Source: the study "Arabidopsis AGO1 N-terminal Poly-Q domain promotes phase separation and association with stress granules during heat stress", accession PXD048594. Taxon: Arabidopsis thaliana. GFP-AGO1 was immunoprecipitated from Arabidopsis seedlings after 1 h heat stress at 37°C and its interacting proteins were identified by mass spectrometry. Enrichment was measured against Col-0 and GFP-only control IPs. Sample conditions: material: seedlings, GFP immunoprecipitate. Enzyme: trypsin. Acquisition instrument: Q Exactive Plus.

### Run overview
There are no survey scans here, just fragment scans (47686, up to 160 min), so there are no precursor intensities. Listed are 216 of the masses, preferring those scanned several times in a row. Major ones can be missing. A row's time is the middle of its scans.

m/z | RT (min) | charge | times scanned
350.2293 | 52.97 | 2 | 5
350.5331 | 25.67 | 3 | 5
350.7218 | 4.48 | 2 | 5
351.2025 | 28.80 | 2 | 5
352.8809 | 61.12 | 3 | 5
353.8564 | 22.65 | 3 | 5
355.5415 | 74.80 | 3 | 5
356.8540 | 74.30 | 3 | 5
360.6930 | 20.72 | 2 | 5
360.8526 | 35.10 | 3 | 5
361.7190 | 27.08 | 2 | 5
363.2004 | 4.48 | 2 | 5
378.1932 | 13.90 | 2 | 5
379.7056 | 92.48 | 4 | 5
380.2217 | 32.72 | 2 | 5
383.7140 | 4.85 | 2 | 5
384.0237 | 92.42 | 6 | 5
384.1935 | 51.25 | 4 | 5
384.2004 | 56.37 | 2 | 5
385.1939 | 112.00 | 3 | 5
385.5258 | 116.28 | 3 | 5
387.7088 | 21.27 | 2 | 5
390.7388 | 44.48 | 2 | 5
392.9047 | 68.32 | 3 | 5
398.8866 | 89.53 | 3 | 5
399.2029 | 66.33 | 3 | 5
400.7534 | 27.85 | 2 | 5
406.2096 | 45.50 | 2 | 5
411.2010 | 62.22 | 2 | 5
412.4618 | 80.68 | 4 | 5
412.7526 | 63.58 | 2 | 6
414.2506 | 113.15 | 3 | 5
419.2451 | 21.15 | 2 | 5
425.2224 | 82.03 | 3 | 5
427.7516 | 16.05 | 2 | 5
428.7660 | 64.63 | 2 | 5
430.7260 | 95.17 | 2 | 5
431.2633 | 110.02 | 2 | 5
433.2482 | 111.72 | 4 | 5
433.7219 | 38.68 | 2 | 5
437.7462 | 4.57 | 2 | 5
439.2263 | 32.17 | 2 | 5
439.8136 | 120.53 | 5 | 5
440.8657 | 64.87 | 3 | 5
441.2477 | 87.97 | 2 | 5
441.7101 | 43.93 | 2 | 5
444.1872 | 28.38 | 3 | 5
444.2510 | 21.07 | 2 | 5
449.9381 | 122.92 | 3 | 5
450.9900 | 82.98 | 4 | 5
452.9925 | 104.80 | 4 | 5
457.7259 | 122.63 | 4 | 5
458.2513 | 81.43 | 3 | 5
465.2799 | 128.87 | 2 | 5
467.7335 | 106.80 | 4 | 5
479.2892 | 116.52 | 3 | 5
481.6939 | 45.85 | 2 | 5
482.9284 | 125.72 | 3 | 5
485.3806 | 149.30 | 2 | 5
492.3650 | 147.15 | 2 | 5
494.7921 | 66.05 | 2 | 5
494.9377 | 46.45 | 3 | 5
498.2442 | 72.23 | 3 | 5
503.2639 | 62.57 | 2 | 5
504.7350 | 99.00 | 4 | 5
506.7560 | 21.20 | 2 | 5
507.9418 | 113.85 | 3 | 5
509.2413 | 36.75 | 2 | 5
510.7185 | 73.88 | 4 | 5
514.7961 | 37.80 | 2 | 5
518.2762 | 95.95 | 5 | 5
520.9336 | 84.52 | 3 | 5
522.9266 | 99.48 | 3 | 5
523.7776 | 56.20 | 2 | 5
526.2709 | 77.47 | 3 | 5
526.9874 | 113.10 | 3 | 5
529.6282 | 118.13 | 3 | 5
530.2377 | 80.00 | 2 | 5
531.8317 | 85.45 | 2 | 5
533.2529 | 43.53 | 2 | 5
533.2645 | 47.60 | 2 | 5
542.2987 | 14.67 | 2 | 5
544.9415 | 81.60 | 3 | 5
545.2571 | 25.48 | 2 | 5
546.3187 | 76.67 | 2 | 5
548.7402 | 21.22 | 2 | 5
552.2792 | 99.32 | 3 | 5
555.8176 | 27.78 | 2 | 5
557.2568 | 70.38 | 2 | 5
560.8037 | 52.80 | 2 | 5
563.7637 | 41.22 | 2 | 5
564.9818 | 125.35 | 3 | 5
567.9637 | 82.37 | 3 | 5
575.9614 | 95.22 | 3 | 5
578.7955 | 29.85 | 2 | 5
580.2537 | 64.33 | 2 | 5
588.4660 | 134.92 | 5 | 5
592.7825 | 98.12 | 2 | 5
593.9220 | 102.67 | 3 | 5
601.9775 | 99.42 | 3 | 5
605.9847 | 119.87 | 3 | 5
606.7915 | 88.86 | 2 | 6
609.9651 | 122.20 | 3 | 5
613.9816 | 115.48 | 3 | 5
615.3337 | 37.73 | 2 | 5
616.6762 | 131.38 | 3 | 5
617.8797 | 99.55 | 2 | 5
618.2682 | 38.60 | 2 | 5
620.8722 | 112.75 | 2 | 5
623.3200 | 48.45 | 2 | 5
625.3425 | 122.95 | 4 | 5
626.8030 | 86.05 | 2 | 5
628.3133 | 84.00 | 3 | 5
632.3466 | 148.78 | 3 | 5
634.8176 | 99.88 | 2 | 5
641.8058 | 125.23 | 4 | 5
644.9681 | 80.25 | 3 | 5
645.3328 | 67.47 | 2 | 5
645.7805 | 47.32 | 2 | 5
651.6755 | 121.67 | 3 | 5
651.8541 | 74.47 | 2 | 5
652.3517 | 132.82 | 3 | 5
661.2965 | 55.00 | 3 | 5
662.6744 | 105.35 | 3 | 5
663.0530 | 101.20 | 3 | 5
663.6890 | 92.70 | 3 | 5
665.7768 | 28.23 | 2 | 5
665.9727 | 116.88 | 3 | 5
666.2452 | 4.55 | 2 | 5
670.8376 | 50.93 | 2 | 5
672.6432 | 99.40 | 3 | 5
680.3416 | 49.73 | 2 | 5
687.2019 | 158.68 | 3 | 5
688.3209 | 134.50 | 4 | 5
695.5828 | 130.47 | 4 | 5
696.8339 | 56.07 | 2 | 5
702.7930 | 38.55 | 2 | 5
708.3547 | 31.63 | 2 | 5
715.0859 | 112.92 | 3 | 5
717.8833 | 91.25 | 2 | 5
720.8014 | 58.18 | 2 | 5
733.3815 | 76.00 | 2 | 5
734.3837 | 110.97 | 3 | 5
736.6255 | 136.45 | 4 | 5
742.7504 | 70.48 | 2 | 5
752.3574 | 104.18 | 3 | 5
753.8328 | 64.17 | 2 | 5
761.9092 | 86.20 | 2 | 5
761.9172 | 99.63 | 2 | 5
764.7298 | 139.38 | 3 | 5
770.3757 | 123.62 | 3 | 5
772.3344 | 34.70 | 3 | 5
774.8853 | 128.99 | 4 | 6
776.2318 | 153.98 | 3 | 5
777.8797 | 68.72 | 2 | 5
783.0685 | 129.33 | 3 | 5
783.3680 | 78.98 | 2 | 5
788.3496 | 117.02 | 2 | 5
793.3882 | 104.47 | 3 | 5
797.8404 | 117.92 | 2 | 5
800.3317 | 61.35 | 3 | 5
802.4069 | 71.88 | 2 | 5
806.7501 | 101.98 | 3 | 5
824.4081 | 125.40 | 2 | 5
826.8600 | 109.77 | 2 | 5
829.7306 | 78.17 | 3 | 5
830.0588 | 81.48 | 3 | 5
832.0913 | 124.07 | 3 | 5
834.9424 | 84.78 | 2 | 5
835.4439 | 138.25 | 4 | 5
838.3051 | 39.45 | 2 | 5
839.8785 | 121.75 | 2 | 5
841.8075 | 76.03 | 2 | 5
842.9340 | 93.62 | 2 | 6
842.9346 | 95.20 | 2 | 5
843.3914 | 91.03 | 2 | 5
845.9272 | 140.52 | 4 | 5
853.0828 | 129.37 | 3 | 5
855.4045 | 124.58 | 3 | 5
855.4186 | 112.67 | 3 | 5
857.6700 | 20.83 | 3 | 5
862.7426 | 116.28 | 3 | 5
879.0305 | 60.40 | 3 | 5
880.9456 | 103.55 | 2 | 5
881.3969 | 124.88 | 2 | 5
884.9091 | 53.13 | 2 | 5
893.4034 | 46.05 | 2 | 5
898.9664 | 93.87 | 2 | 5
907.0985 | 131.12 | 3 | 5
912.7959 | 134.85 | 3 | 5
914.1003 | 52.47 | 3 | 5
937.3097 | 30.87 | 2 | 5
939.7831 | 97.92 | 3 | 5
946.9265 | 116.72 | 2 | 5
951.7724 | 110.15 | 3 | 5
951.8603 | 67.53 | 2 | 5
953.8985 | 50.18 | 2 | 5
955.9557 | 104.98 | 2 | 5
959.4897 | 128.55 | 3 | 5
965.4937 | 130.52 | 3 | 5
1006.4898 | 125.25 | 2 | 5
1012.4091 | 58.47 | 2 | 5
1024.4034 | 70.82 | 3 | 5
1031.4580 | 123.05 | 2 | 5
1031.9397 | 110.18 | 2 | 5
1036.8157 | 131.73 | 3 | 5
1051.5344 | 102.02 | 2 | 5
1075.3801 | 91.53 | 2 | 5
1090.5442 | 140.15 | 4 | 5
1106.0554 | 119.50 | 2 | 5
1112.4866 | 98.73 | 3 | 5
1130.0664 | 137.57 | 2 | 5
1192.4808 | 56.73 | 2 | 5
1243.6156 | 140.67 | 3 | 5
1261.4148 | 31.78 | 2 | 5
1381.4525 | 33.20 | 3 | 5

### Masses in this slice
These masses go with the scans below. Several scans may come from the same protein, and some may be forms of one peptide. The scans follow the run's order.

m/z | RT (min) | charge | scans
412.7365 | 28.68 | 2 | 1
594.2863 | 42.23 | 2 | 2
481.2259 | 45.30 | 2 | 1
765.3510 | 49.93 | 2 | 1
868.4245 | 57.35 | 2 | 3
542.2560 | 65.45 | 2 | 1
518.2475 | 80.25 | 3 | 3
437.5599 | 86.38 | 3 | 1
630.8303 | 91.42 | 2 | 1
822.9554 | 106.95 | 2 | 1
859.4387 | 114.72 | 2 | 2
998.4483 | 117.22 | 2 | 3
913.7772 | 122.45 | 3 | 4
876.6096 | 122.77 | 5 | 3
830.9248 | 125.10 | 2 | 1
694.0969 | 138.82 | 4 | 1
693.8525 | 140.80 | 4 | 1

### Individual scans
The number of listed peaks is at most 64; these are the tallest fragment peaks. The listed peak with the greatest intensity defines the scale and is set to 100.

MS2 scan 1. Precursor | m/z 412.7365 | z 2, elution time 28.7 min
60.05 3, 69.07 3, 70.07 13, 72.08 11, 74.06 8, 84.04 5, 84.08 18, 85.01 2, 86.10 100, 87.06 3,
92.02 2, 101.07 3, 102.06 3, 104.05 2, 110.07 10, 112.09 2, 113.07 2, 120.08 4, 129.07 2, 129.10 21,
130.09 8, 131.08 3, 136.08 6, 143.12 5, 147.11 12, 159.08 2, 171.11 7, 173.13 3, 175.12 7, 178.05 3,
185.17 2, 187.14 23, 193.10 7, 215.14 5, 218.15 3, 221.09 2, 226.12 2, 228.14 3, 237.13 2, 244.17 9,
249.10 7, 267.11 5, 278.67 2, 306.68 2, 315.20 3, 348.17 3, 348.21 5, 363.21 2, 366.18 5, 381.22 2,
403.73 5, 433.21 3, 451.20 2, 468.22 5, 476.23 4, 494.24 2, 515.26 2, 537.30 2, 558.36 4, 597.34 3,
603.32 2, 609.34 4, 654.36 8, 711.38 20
Assignment: IGGGPQAPK
How sure: very high
From: Protein CLP1 homolog (CLPS3, Q9SR06)
Matched peaks: imm. P (70.07); imm. Q-17 (84.04); imm. K-17 (84.08); imm. L/I (86.10); imm. Q (101.07); y1-18 (129.10); y1-17 (130.09); a2 (143.12); y1 (147.11); b2 (171.11); int. PQ (226.12); b3 (228.14); y2 (244.17); y3 (315.20); precursor-18^2+ (403.73); y6 (597.34); y7 (654.36); y8 (711.38)

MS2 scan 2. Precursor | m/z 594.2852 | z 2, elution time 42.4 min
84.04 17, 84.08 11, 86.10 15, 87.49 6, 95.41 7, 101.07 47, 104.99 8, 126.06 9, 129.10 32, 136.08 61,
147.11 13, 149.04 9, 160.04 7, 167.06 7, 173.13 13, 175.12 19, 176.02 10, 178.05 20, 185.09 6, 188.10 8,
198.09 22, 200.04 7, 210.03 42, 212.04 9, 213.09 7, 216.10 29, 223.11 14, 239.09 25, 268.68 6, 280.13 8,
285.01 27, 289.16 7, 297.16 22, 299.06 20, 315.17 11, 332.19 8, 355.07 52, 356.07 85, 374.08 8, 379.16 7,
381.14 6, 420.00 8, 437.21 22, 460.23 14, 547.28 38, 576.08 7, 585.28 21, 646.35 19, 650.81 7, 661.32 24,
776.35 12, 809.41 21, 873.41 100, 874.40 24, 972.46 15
Assignment: QSVPDGSNVER
How sure: moderate
From: NIG (AXX17_At4g15140, A0A178V2M7), if the peptide is right
Matched peaks: imm. E-18 (84.04); a1 (101.07); y1 (175.12); a2 (188.10); b2-18 (198.09); b2 (216.10); b3-18 (297.16); b3 (315.17); y8^2+ (437.21); precursor-18^2+ (585.28); y6 (661.32); y7 (776.35); y8 (873.41); y9 (972.46)

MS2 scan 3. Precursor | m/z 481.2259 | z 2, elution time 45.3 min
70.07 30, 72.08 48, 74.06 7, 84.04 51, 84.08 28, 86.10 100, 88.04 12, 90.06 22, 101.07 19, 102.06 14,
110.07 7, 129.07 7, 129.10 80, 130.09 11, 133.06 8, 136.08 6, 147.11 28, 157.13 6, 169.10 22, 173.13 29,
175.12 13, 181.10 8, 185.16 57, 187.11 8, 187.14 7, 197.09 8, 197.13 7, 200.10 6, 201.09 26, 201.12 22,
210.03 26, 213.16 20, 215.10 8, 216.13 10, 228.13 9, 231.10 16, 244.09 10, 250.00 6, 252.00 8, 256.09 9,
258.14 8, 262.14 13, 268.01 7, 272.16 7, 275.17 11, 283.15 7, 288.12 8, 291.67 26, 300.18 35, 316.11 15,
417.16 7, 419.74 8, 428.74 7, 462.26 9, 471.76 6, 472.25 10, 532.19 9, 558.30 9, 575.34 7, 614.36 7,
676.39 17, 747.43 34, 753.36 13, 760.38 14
Assignment: VITEGEDQA
How sure: high
From: Small ribosomal subunit protein uS5y/uS5u/uS5v (RPS2B, Q93VB8) (or a close relative)
Matched peaks: imm. V (72.08); imm. T (74.06); imm. E-18 (84.04); imm. L/I (86.10); imm. D (88.04); y1 (90.06); imm. Q (101.07); imm. E (102.06); a2 (185.16); y2-18 (200.10); y2-17 (201.09); b2 (213.16); int. TEG (288.12); y3-17 (316.11); int. TEGE (417.16)
Probable second peptide in the scan: SKATLTVDK, charge 2, m/z 481.78; its peaks: y1 (147.11); b2 (216.13); y2 (262.14); y4 (462.26); y5 (575.34); y6 (676.39); y7 (747.43)

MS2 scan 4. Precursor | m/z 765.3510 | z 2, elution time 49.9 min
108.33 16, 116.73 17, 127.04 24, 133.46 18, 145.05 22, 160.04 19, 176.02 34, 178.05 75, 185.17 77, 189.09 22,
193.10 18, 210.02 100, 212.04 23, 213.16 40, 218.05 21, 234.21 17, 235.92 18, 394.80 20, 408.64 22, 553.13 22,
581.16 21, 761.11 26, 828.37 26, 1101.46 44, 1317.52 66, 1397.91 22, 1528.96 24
Assignment: LVSEGSESDQYTSK
How sure: low
From: Cysteine-rich receptor-like protein kinase 11 (CRK11, Q9ZP16), if the peptide is right
Matched peaks: a2 (185.17); b2 (213.16); y7 (828.37); y10 (1101.46); y12 (1317.52)

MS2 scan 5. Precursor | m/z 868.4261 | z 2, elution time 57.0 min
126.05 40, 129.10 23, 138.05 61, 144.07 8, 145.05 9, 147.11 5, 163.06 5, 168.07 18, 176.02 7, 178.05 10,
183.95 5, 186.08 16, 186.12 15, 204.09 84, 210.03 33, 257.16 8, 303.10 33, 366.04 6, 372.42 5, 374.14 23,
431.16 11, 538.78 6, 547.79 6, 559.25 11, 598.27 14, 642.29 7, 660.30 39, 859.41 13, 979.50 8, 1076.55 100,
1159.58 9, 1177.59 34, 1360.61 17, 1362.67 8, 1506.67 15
Assignment: (ac)-MEAGKTPPTTTTTTEK
How sure: high
From: Expressed protein (At2g23120, Q8S8R1)
Matched peaks: y1-18 (129.10); y1 (147.11); int. GK (186.12); int. AGK (257.16); b2 (303.10); b3 (374.14); b4 (431.16); y10^2+ (538.78); b5 (559.25); b6-18 (642.29); b6 (660.30); precursor-18^2+ (859.41); y10 (1076.55); y11-18 (1159.58); y11 (1177.59)

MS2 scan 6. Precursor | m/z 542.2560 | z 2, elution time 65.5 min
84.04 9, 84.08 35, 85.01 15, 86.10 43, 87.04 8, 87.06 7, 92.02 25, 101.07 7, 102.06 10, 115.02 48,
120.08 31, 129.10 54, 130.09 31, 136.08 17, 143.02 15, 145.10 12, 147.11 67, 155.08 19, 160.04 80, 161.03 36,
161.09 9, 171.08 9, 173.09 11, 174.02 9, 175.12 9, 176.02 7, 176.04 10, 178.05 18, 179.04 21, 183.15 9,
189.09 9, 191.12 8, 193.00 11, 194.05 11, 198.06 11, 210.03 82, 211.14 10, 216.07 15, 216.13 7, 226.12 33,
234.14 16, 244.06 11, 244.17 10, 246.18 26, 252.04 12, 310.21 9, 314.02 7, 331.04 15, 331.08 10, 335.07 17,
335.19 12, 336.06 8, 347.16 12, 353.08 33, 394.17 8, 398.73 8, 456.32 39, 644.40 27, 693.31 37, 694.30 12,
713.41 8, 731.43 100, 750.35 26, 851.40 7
Assignment: ATAFPAMC(cam)SK
How sure: high
From: Protein DJ-1 homolog B (DJ1B, Q9MAH3)
Matched peaks: imm. K-17 (84.08); imm. F (120.08); y1-18 (129.10); y1-17 (130.09); a2 (145.10); y1 (147.11); b2-18 (155.08); b2 (173.09); a3 (216.13); b3-18 (226.12); y2 (234.14); y6^2+ (347.16); y3 (394.17); y6 (693.31)

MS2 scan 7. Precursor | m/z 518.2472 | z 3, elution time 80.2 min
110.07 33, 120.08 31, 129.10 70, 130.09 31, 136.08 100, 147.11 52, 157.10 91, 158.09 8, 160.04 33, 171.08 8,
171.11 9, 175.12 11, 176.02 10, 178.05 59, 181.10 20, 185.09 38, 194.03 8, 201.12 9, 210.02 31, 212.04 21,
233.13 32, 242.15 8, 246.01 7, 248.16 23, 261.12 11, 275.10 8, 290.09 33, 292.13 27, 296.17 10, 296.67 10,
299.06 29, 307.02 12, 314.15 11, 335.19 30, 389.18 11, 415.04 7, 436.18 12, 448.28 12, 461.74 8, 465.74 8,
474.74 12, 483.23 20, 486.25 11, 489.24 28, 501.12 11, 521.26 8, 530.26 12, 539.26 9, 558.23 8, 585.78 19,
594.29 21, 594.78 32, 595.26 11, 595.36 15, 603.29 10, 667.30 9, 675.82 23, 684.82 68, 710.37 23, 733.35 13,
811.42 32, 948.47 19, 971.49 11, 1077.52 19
Assignment: SPYQEHTDFLSTK
How sure: very high
From: Small ribosomal subunit protein uS5y/uS5u/uS5v (RPS2B, Q93VB8) (or a close relative)
Matched peaks: imm. H (110.07); imm. F (120.08); y1-18 (129.10); y1-17 (130.09); imm. Y (136.08); y1 (147.11); a2 (157.10); b2 (185.09); int. LS (201.12); int. PY-28 (233.13); y2 (248.16); int. PY (261.12); int. YQ (292.13); y3 (335.19); int. PYQ (389.18); y4 (448.28); y8-18^2+ (465.74); y8^2+ (474.74); y12^3+ (489.24); y9-18^2+ (530.26); y9^2+ (539.26); int. YQEH (558.23); y10-18^2+ (594.29); y10-17^2+ (594.78); y10^2+ (603.29); y11-18^2+ (675.82); y11^2+ (684.82); y6 (710.37); y12^2+ (733.35); y7 (811.42); y8 (948.47); y9 (1077.52)

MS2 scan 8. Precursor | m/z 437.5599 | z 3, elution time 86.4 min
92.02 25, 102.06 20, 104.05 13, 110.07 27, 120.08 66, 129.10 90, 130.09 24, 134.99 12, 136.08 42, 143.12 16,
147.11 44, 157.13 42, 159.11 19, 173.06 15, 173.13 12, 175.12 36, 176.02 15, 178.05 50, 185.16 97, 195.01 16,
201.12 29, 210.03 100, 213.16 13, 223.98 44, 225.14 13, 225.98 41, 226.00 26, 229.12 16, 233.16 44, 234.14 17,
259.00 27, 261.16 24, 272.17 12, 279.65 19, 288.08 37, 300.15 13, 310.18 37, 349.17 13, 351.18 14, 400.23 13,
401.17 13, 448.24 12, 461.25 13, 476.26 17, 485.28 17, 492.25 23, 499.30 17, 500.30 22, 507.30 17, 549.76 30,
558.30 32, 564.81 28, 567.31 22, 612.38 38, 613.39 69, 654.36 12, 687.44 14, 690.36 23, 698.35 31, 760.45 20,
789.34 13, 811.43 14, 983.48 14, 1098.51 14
Assignment: VIDGDLMKEYK
How sure: very high
From: MLP-like protein 28 (MLP28, Q9SSK9)
Matched peaks: imm. E (102.06); imm. M (104.05); y1-18 (129.10); y1-17 (130.09); imm. Y (136.08); y1 (147.11); a2 (185.16); b2 (213.16); int. DGD (288.08); y2 (310.18); int. IDGD (401.17); y8^2+ (492.25); y9^2+ (549.76); y4 (567.31); y5 (698.35); y6 (811.43); y8 (983.48); y9 (1098.51)

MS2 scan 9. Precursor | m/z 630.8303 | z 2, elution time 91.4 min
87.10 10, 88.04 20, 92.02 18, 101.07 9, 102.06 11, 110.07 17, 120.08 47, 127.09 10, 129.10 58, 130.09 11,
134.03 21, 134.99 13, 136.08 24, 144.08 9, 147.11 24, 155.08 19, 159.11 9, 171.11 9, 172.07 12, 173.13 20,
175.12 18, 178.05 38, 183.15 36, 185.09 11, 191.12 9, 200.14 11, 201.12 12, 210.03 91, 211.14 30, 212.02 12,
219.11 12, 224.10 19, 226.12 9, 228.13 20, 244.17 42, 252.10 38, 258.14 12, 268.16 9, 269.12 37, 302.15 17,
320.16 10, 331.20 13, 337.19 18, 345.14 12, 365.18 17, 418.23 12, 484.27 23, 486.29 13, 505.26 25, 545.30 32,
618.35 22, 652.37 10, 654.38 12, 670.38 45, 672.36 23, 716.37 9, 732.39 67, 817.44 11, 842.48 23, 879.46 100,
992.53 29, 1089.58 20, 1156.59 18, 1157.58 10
Assignment: NGPLFNLSSSPK
How sure: very high
From: Rho-N domain-containing protein 1, chloroplastic (RHON1, Q94K75)
Matched peaks: imm. F (120.08); y1-18 (129.10); y1-17 (130.09); a2 (144.08); y1 (147.11); b2 (172.07); y2 (244.17); b3-17 (252.10); int. GPL (268.16); b3 (269.12); y3 (331.20); b4-17 (365.18); y4 (418.23); y5 (505.26); y10^2+ (545.30); y7 (732.39); y8 (879.46); y10 (1089.58)

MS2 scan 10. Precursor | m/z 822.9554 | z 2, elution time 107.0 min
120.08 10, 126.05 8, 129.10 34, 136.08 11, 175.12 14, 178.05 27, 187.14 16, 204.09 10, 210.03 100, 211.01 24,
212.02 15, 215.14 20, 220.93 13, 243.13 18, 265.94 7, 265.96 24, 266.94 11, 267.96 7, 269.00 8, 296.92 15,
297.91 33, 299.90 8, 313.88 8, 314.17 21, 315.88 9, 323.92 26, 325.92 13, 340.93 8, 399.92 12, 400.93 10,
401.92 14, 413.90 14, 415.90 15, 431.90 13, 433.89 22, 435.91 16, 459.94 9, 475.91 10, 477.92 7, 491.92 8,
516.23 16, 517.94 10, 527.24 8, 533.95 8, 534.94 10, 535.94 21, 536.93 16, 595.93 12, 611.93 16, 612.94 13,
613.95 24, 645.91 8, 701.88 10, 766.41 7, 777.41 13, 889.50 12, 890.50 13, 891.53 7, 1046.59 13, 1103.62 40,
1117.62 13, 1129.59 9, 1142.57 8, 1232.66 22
Assignment: IEAVEPDKNLITFR
How sure: high
From: MLP-like protein 28 (MLP28, Q9SSK9)
Matched peaks: imm. F (120.08); y1 (175.12); a2 (215.14); b2 (243.13); b3 (314.17); y12^2+ (701.88); y13^2+ (766.41); y7 (891.53); y9 (1103.62); y10 (1232.66)

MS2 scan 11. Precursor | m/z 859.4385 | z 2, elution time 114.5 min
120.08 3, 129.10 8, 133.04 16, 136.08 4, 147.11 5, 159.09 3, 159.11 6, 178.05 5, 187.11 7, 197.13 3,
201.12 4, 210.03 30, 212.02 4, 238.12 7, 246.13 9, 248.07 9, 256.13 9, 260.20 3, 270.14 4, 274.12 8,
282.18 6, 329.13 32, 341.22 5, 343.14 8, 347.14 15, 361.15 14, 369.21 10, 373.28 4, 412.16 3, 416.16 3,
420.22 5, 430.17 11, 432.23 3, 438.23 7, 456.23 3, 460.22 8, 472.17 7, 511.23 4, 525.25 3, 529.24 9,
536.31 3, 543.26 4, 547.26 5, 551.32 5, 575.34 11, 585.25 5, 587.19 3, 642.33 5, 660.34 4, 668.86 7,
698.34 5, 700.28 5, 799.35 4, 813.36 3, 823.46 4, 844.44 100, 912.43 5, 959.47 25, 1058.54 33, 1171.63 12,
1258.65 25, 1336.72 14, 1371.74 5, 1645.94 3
Assignment: VSC(cam)LSIVDPGDSDIIK
How sure: very high
From: Large ribosomal subunit protein eL30x (RPL30C, Q9LSA3) (or a close relative)
Matched peaks: y1-18 (129.10); imm. C(cam) (133.04); y1 (147.11); a2 (159.11); b2 (187.11); int. LS (201.12); int. C(cam)L-28 (246.13); int. SC(cam) (248.07); y2 (260.20); int. C(cam)L (274.12); b3-18 (329.13); int. SC(cam)L-18 (343.14); b3 (347.14); int. SC(cam)L (361.15); y3 (373.28); a4 (432.23); b4 (460.22); int. PGDSD (472.17); b5-18 (529.24); b5 (547.26); y5 (575.34); int. PGDSDI (585.25); b6-18 (642.33); b6 (660.34); y8 (844.44); y9 (959.47); y10 (1058.54); y11 (1171.63); y12 (1258.65); y13 (1371.74)

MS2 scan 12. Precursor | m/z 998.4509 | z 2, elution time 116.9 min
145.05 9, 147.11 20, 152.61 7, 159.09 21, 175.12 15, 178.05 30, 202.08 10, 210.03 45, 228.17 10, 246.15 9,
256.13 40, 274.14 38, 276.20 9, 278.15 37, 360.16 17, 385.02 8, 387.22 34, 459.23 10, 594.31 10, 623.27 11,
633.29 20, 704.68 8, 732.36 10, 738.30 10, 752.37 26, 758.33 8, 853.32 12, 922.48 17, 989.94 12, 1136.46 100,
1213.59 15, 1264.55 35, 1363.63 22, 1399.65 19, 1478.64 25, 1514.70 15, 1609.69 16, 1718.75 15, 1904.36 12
Assignment: SSVLMDVKPWDDETDMK
How sure: very high
From: Elongation factor 1-beta 2 (At5g19510, Q9SCX3)
Matched peaks: y1 (147.11); imm. W (159.09); int. VK (228.17); a3 (246.15); b3-18 (256.13); b3 (274.14); y2 (278.15); int. LMD (360.16); b4 (387.22); int. VLMD (459.23); y5 (623.27); b6 (633.29); b7 (732.36); y6 (738.30); y7 (853.32); precursor-17^2+ (989.94); y9 (1136.46); y10 (1264.55); y11 (1363.63); y12 (1478.64); y13 (1609.69); b15 (1718.75)

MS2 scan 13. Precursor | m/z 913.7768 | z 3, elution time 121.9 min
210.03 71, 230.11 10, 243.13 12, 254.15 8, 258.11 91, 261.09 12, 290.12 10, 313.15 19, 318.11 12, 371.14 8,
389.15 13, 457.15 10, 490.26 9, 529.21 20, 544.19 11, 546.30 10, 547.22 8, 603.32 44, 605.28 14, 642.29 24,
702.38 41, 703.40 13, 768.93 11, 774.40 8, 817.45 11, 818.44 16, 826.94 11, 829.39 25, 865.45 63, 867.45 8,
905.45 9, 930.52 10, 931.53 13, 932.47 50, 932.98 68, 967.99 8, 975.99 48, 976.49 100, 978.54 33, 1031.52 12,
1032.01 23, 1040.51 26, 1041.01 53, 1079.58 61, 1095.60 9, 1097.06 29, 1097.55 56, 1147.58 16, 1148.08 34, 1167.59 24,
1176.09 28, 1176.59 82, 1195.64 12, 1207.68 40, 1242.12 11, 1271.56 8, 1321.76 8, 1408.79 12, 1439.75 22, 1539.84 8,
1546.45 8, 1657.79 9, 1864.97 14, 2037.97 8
Assignment: AGEMGTLESPDDESIKTLYVGGLNSR
How sure: very high
From: Zinc finger CCCH domain-containing protein 4 (At1g07360, Q9LNV5)
Matched peaks: a3 (230.11); int. LE (243.13); b3 (258.11); int. EM (261.09); int. MGT (290.12); int. GEM (318.11); b4-18 (371.14); b4 (389.15); int. PDDE (457.15); b6-18 (529.21); int. PDDES (544.19); y5 (546.30); b6 (547.22); y6 (603.32); b7-18 (642.29); y7 (702.38); y14^2+ (768.93); y8 (865.45); y17^2+ (932.47); y17^2+ isotope (932.98); y18^2+ (975.99); y18^2+ isotope (976.49); y9 (978.54); y19-18^2+ (1031.52); y19-17^2+ (1032.01); y19^2+ (1040.51); y19^2+ isotope (1041.01); y10 (1079.58); y20^2+ (1097.06); y21^2+ (1147.58); y21^2+ isotope (1148.08); y22-17^2+ (1167.59); y22^2+ (1176.09); y11 (1207.68); b19 (2037.97)

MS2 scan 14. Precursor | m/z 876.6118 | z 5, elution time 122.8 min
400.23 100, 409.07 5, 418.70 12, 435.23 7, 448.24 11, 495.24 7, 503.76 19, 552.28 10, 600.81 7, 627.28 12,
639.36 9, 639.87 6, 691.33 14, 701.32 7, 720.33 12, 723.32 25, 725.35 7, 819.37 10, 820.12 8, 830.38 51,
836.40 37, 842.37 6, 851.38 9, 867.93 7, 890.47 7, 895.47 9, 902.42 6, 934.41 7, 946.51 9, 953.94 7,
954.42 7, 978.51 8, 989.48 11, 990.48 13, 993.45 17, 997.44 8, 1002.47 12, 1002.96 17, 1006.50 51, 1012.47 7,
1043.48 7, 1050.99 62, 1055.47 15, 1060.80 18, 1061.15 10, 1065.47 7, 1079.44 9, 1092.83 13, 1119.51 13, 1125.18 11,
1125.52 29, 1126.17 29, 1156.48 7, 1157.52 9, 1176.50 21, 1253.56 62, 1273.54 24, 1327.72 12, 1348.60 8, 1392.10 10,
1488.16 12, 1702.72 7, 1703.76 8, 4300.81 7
Assignment: AVISQQHNQPPPMQQYYMHPPPANQDKPYYPSMDPQR
How sure: high
From: Zinc finger CCCH domain-containing protein 4 (At1g07360, Q9LNV5)
Matched peaks: y3 (400.23); b9-17^2+ (495.24); b9^2+ (503.76); b10^2+ (552.28); b11^2+ (600.81); y10^2+ (627.28); y11^2+ (691.33); y7 (830.38); y16^2+ (953.94); a9 (978.51); b9-17 (989.48); b9-17 isotope (990.48); y8 (993.45); y17^2+ (1002.47); y17^2+ isotope (1002.96); b9 (1006.50); y18^2+ (1050.99); y27^3+ (1092.83); y19^2+ (1119.51); y28^3+ (1125.18); y28^3+ isotope (1125.52); y10 (1253.56)

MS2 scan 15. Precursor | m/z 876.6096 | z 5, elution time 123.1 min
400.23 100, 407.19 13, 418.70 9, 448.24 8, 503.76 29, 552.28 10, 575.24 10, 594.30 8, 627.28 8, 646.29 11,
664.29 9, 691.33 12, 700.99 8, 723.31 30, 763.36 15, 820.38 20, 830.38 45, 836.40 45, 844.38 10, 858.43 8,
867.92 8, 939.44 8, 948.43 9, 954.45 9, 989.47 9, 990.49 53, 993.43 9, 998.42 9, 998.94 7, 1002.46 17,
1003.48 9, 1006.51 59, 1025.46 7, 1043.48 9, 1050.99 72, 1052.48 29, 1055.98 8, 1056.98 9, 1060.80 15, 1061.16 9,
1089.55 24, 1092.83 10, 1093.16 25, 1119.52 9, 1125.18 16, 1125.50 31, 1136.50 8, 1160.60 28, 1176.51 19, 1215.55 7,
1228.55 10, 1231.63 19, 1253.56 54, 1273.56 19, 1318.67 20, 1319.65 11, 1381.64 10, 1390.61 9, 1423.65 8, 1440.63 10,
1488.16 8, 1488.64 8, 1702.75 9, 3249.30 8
Same precursor as scan 14 and at about the same time. Recurring here: scan 14's y10, y10^2+, y11^2+, y17^2+, y18^2+, y19^2+, y27^3+ and y28^3+.
Assignment: AVISQQHNQPPPMQQYYMHPPPANQDKPYYPSMDPQR
How sure: high
From: Zinc finger CCCH domain-containing protein 4 (At1g07360, Q9LNV5)
Matched peaks: y3 (400.23); b9^2+ (503.76); b10^2+ (552.28); y10^2+ (627.28); y5 (646.29); y11^2+ (691.33); y18^3+ (700.99); y7 (830.38); b9-17 (989.47); y8 (993.43); y17^2+ (1002.46); b9 (1006.51); y18^2+ (1050.99); y27^3+ (1092.83); y27^3+ isotope (1093.16); y19^2+ (1119.52); y28^3+ (1125.18); b21-17^2+ (1228.55); y10 (1253.56); y11 (1381.64)

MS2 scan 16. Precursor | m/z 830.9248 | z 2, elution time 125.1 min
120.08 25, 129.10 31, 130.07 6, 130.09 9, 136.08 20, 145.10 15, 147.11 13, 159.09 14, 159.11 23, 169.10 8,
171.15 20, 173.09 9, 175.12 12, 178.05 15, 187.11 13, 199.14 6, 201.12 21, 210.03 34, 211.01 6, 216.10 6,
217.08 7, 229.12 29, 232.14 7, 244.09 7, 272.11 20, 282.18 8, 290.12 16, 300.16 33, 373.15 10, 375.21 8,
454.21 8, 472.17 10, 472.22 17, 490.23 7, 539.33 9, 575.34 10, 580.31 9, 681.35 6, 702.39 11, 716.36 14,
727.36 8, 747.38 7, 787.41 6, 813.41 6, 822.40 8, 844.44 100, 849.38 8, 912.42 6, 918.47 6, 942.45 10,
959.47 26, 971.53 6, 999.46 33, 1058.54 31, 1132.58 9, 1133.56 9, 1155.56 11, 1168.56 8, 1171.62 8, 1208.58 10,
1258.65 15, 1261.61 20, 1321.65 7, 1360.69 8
Against scan 11, the neutral mass is about 57.03 Da lighter. The peaks in common include scan 11's b2, y1, y5, y8, y9, y10, y11 and y12. Shifted by that mass: that scan's b3 to 290.12, b5 to 490.23.
Assignment: VSCLSIVDPGDSDIIK
How sure: very high
From: Large ribosomal subunit protein eL30x (RPL30C, Q9LSA3) (or a close relative)
Matched peaks: y1-18 (129.10); y1-17 (130.09); y1 (147.11); a2 (159.11); b2-18 (169.10); b2 (187.11); b3-18 (272.11); b3 (290.12); int. PGDSD (472.17); b5-18 (472.22); b5 (490.23); y5 (575.34); b7 (702.39); y7 (747.38); y8 (844.44); y9-17 (942.45); y9 (959.47); y10 (1058.54); y11 (1171.62); y12 (1258.65)

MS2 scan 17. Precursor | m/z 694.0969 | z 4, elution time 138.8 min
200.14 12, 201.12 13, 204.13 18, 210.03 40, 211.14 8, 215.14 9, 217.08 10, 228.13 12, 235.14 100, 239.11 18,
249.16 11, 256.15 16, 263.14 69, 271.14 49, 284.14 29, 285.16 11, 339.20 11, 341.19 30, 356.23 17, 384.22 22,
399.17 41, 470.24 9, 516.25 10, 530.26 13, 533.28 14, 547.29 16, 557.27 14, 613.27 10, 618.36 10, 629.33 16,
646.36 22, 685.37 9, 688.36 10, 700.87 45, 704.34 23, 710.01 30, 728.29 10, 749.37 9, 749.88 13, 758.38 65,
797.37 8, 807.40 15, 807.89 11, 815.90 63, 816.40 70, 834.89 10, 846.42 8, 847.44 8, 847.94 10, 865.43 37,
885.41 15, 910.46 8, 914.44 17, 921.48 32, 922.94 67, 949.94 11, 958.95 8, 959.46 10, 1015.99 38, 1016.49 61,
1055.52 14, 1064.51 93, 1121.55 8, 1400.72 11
Assignment: VYVGNLPWDVDN(deam)GRLEQLFSEHGK
How sure: very high
From: 31 kDa ribonucleoprotein, chloroplastic (CP31A, Q04836)
Matched peaks: int. NL-28 (200.14); y2 (204.13); int. LP (211.14); int. SE (217.08); int. NL (228.13); a2 (235.14); int. PW-28 (256.15); b2 (263.14); int. VGN (271.14); int. PW (284.14); int. GNL (285.16); y3 (341.19); int. VGNL (384.22); int. PWD (399.17); y4 (470.24); b5-17 (516.25); b5 (533.28); y5 (557.27); int. PWDVD (613.27); a6 (618.36); b6-17 (629.33); b6 (646.36); y12^2+ (700.87); y6 (704.34); y18^3+ (710.01); int. PWDVDN(deam) (728.29); y13-18^2+ (749.37); y13-17^2+ (749.88); y13^2+ (758.38); y14^2+ (815.90); y14^2+ isotope (816.40); y15^2+ (865.43); y16-17^2+ (914.44); y16^2+ (922.94); y17^2+ (1015.99); y17^2+ isotope (1016.49); y18^2+ (1064.51); y12 (1400.72)

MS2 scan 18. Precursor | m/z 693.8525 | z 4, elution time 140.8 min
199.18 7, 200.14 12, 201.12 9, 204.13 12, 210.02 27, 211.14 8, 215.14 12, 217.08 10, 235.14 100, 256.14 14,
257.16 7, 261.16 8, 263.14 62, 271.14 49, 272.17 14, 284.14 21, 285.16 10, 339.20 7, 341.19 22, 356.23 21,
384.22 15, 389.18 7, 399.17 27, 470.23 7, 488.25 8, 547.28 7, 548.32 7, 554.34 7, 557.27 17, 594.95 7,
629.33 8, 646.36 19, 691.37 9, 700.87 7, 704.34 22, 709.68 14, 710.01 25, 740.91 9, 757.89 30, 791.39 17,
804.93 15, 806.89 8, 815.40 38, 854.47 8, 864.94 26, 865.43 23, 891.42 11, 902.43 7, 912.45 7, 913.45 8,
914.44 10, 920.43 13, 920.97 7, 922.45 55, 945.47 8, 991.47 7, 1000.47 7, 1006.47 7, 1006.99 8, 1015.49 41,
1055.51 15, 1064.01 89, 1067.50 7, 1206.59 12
Against scan 17, this peptide measures about 0.98 Da lighter. Shared peaks include scan 17's b2, b6, y2, y3, y4, y5, y6 and y12^2+. Moved by the same mass, divided by the ion's charge: scan 17's y13^2+ to 757.89, y14^2+ to 815.40, y15^2+ to 864.94, y16^2+ to 922.45, y17^2+ to 1015.49.
Assignment: VYVGNLPWDVDNGRLEQLFSEHGK
How sure: very high
From: 31 kDa ribonucleoprotein, chloroplastic (CP31A, Q04836)
Matched peaks: y2 (204.13); int. LP (211.14); int. SE (217.08); a2 (235.14); int. PW-28 (256.14); b2 (263.14); int. VGN (271.14); int. PW (284.14); int. GNL (285.16); y3 (341.19); int. VGNL (384.22); int. PWD (399.17); y4 (470.23); y5 (557.27); b6-17 (629.33); b6 (646.36); y12^2+ (700.87); y6 (704.34); y18^3+ (709.68); y18^3+ isotope (710.01); y13^2+ (757.89); y14-17^2+ (806.89); y14^2+ (815.40); y15^2+ (864.94); b8-17 (912.45); y16-18^2+ (913.45); y16^2+ (922.45); y8 (945.47); y17-18^2+ (1006.47); y17^2+ (1015.49); y18-17^2+ (1055.51); y18^2+ (1064.01)

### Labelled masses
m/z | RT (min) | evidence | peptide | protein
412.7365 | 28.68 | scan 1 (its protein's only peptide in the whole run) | IGGGPQAPK | CLPS3 (rests on one peptide)
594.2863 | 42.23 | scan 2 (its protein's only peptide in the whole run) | QSVPDGSNVER (uncertain) | NIG (A0A178V2M7), if the peptide is right (rests on one peptide)
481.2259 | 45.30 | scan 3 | VITEGEDQA | RPS2B (or a close relative)
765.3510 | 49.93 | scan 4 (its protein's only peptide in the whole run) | LVSEGSESDQYTSK (uncertain) | CRK11, if the peptide is right (rests on one peptide)
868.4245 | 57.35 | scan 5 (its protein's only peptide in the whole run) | (ac)-MEAGKTPPTTTTTTEK | Expressed protein (Q8S8R1) (rests on one peptide)
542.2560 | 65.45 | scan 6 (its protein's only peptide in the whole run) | ATAFPAMC(cam)SK | DJ1B (rests on one peptide)
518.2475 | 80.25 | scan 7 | SPYQEHTDFLSTK | RPS2B (or a close relative)
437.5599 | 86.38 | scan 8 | VIDGDLMKEYK | MLP28
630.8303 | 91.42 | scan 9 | NGPLFNLSSSPK | RHON1
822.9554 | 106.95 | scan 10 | IEAVEPDKNLITFR | MLP28
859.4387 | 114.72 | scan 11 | VSC(cam)LSIVDPGDSDIIK | RPL30C (or a close relative)
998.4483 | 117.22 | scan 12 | SSVLMDVKPWDDETDMK | At5g19510
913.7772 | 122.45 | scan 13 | AGEMGTLESPDDESIKTLYVGGLNSR | At1g07360
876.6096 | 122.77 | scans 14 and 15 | AVISQQHNQPPPMQQYYMHPPPANQDKPYYPSMDPQR | At1g07360
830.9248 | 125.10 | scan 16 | VSCLSIVDPGDSDIIK | RPL30C (or a close relative)
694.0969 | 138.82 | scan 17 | VYVGNLPWDVDN(deam)GRLEQLFSEHGK | CP31A
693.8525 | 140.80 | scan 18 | VYVGNLPWDVDNGRLEQLFSEHGK | CP31A

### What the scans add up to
- Scans 3 and 7: 2 peptides of Small ribosomal subunit protein uS5y/uS5u/uS5v (RPS2B, Q93VB8). These scans cover residues 257-269 and 276-284 of its 284 residues. Each could also come from a close relative.
- Scans 8 and 10: 2 peptides of MLP-like protein 28 (MLP28, Q9SSK9). These scans cover residues 92-105 and 268-278 of its 335 residues.
- Scans 13, 14 and 15: 2 peptides of Zinc finger CCCH domain-containing protein 4 (At1g07360, Q9LNV5). These scans cover residues 213-238 and 323-359 of its 481 residues.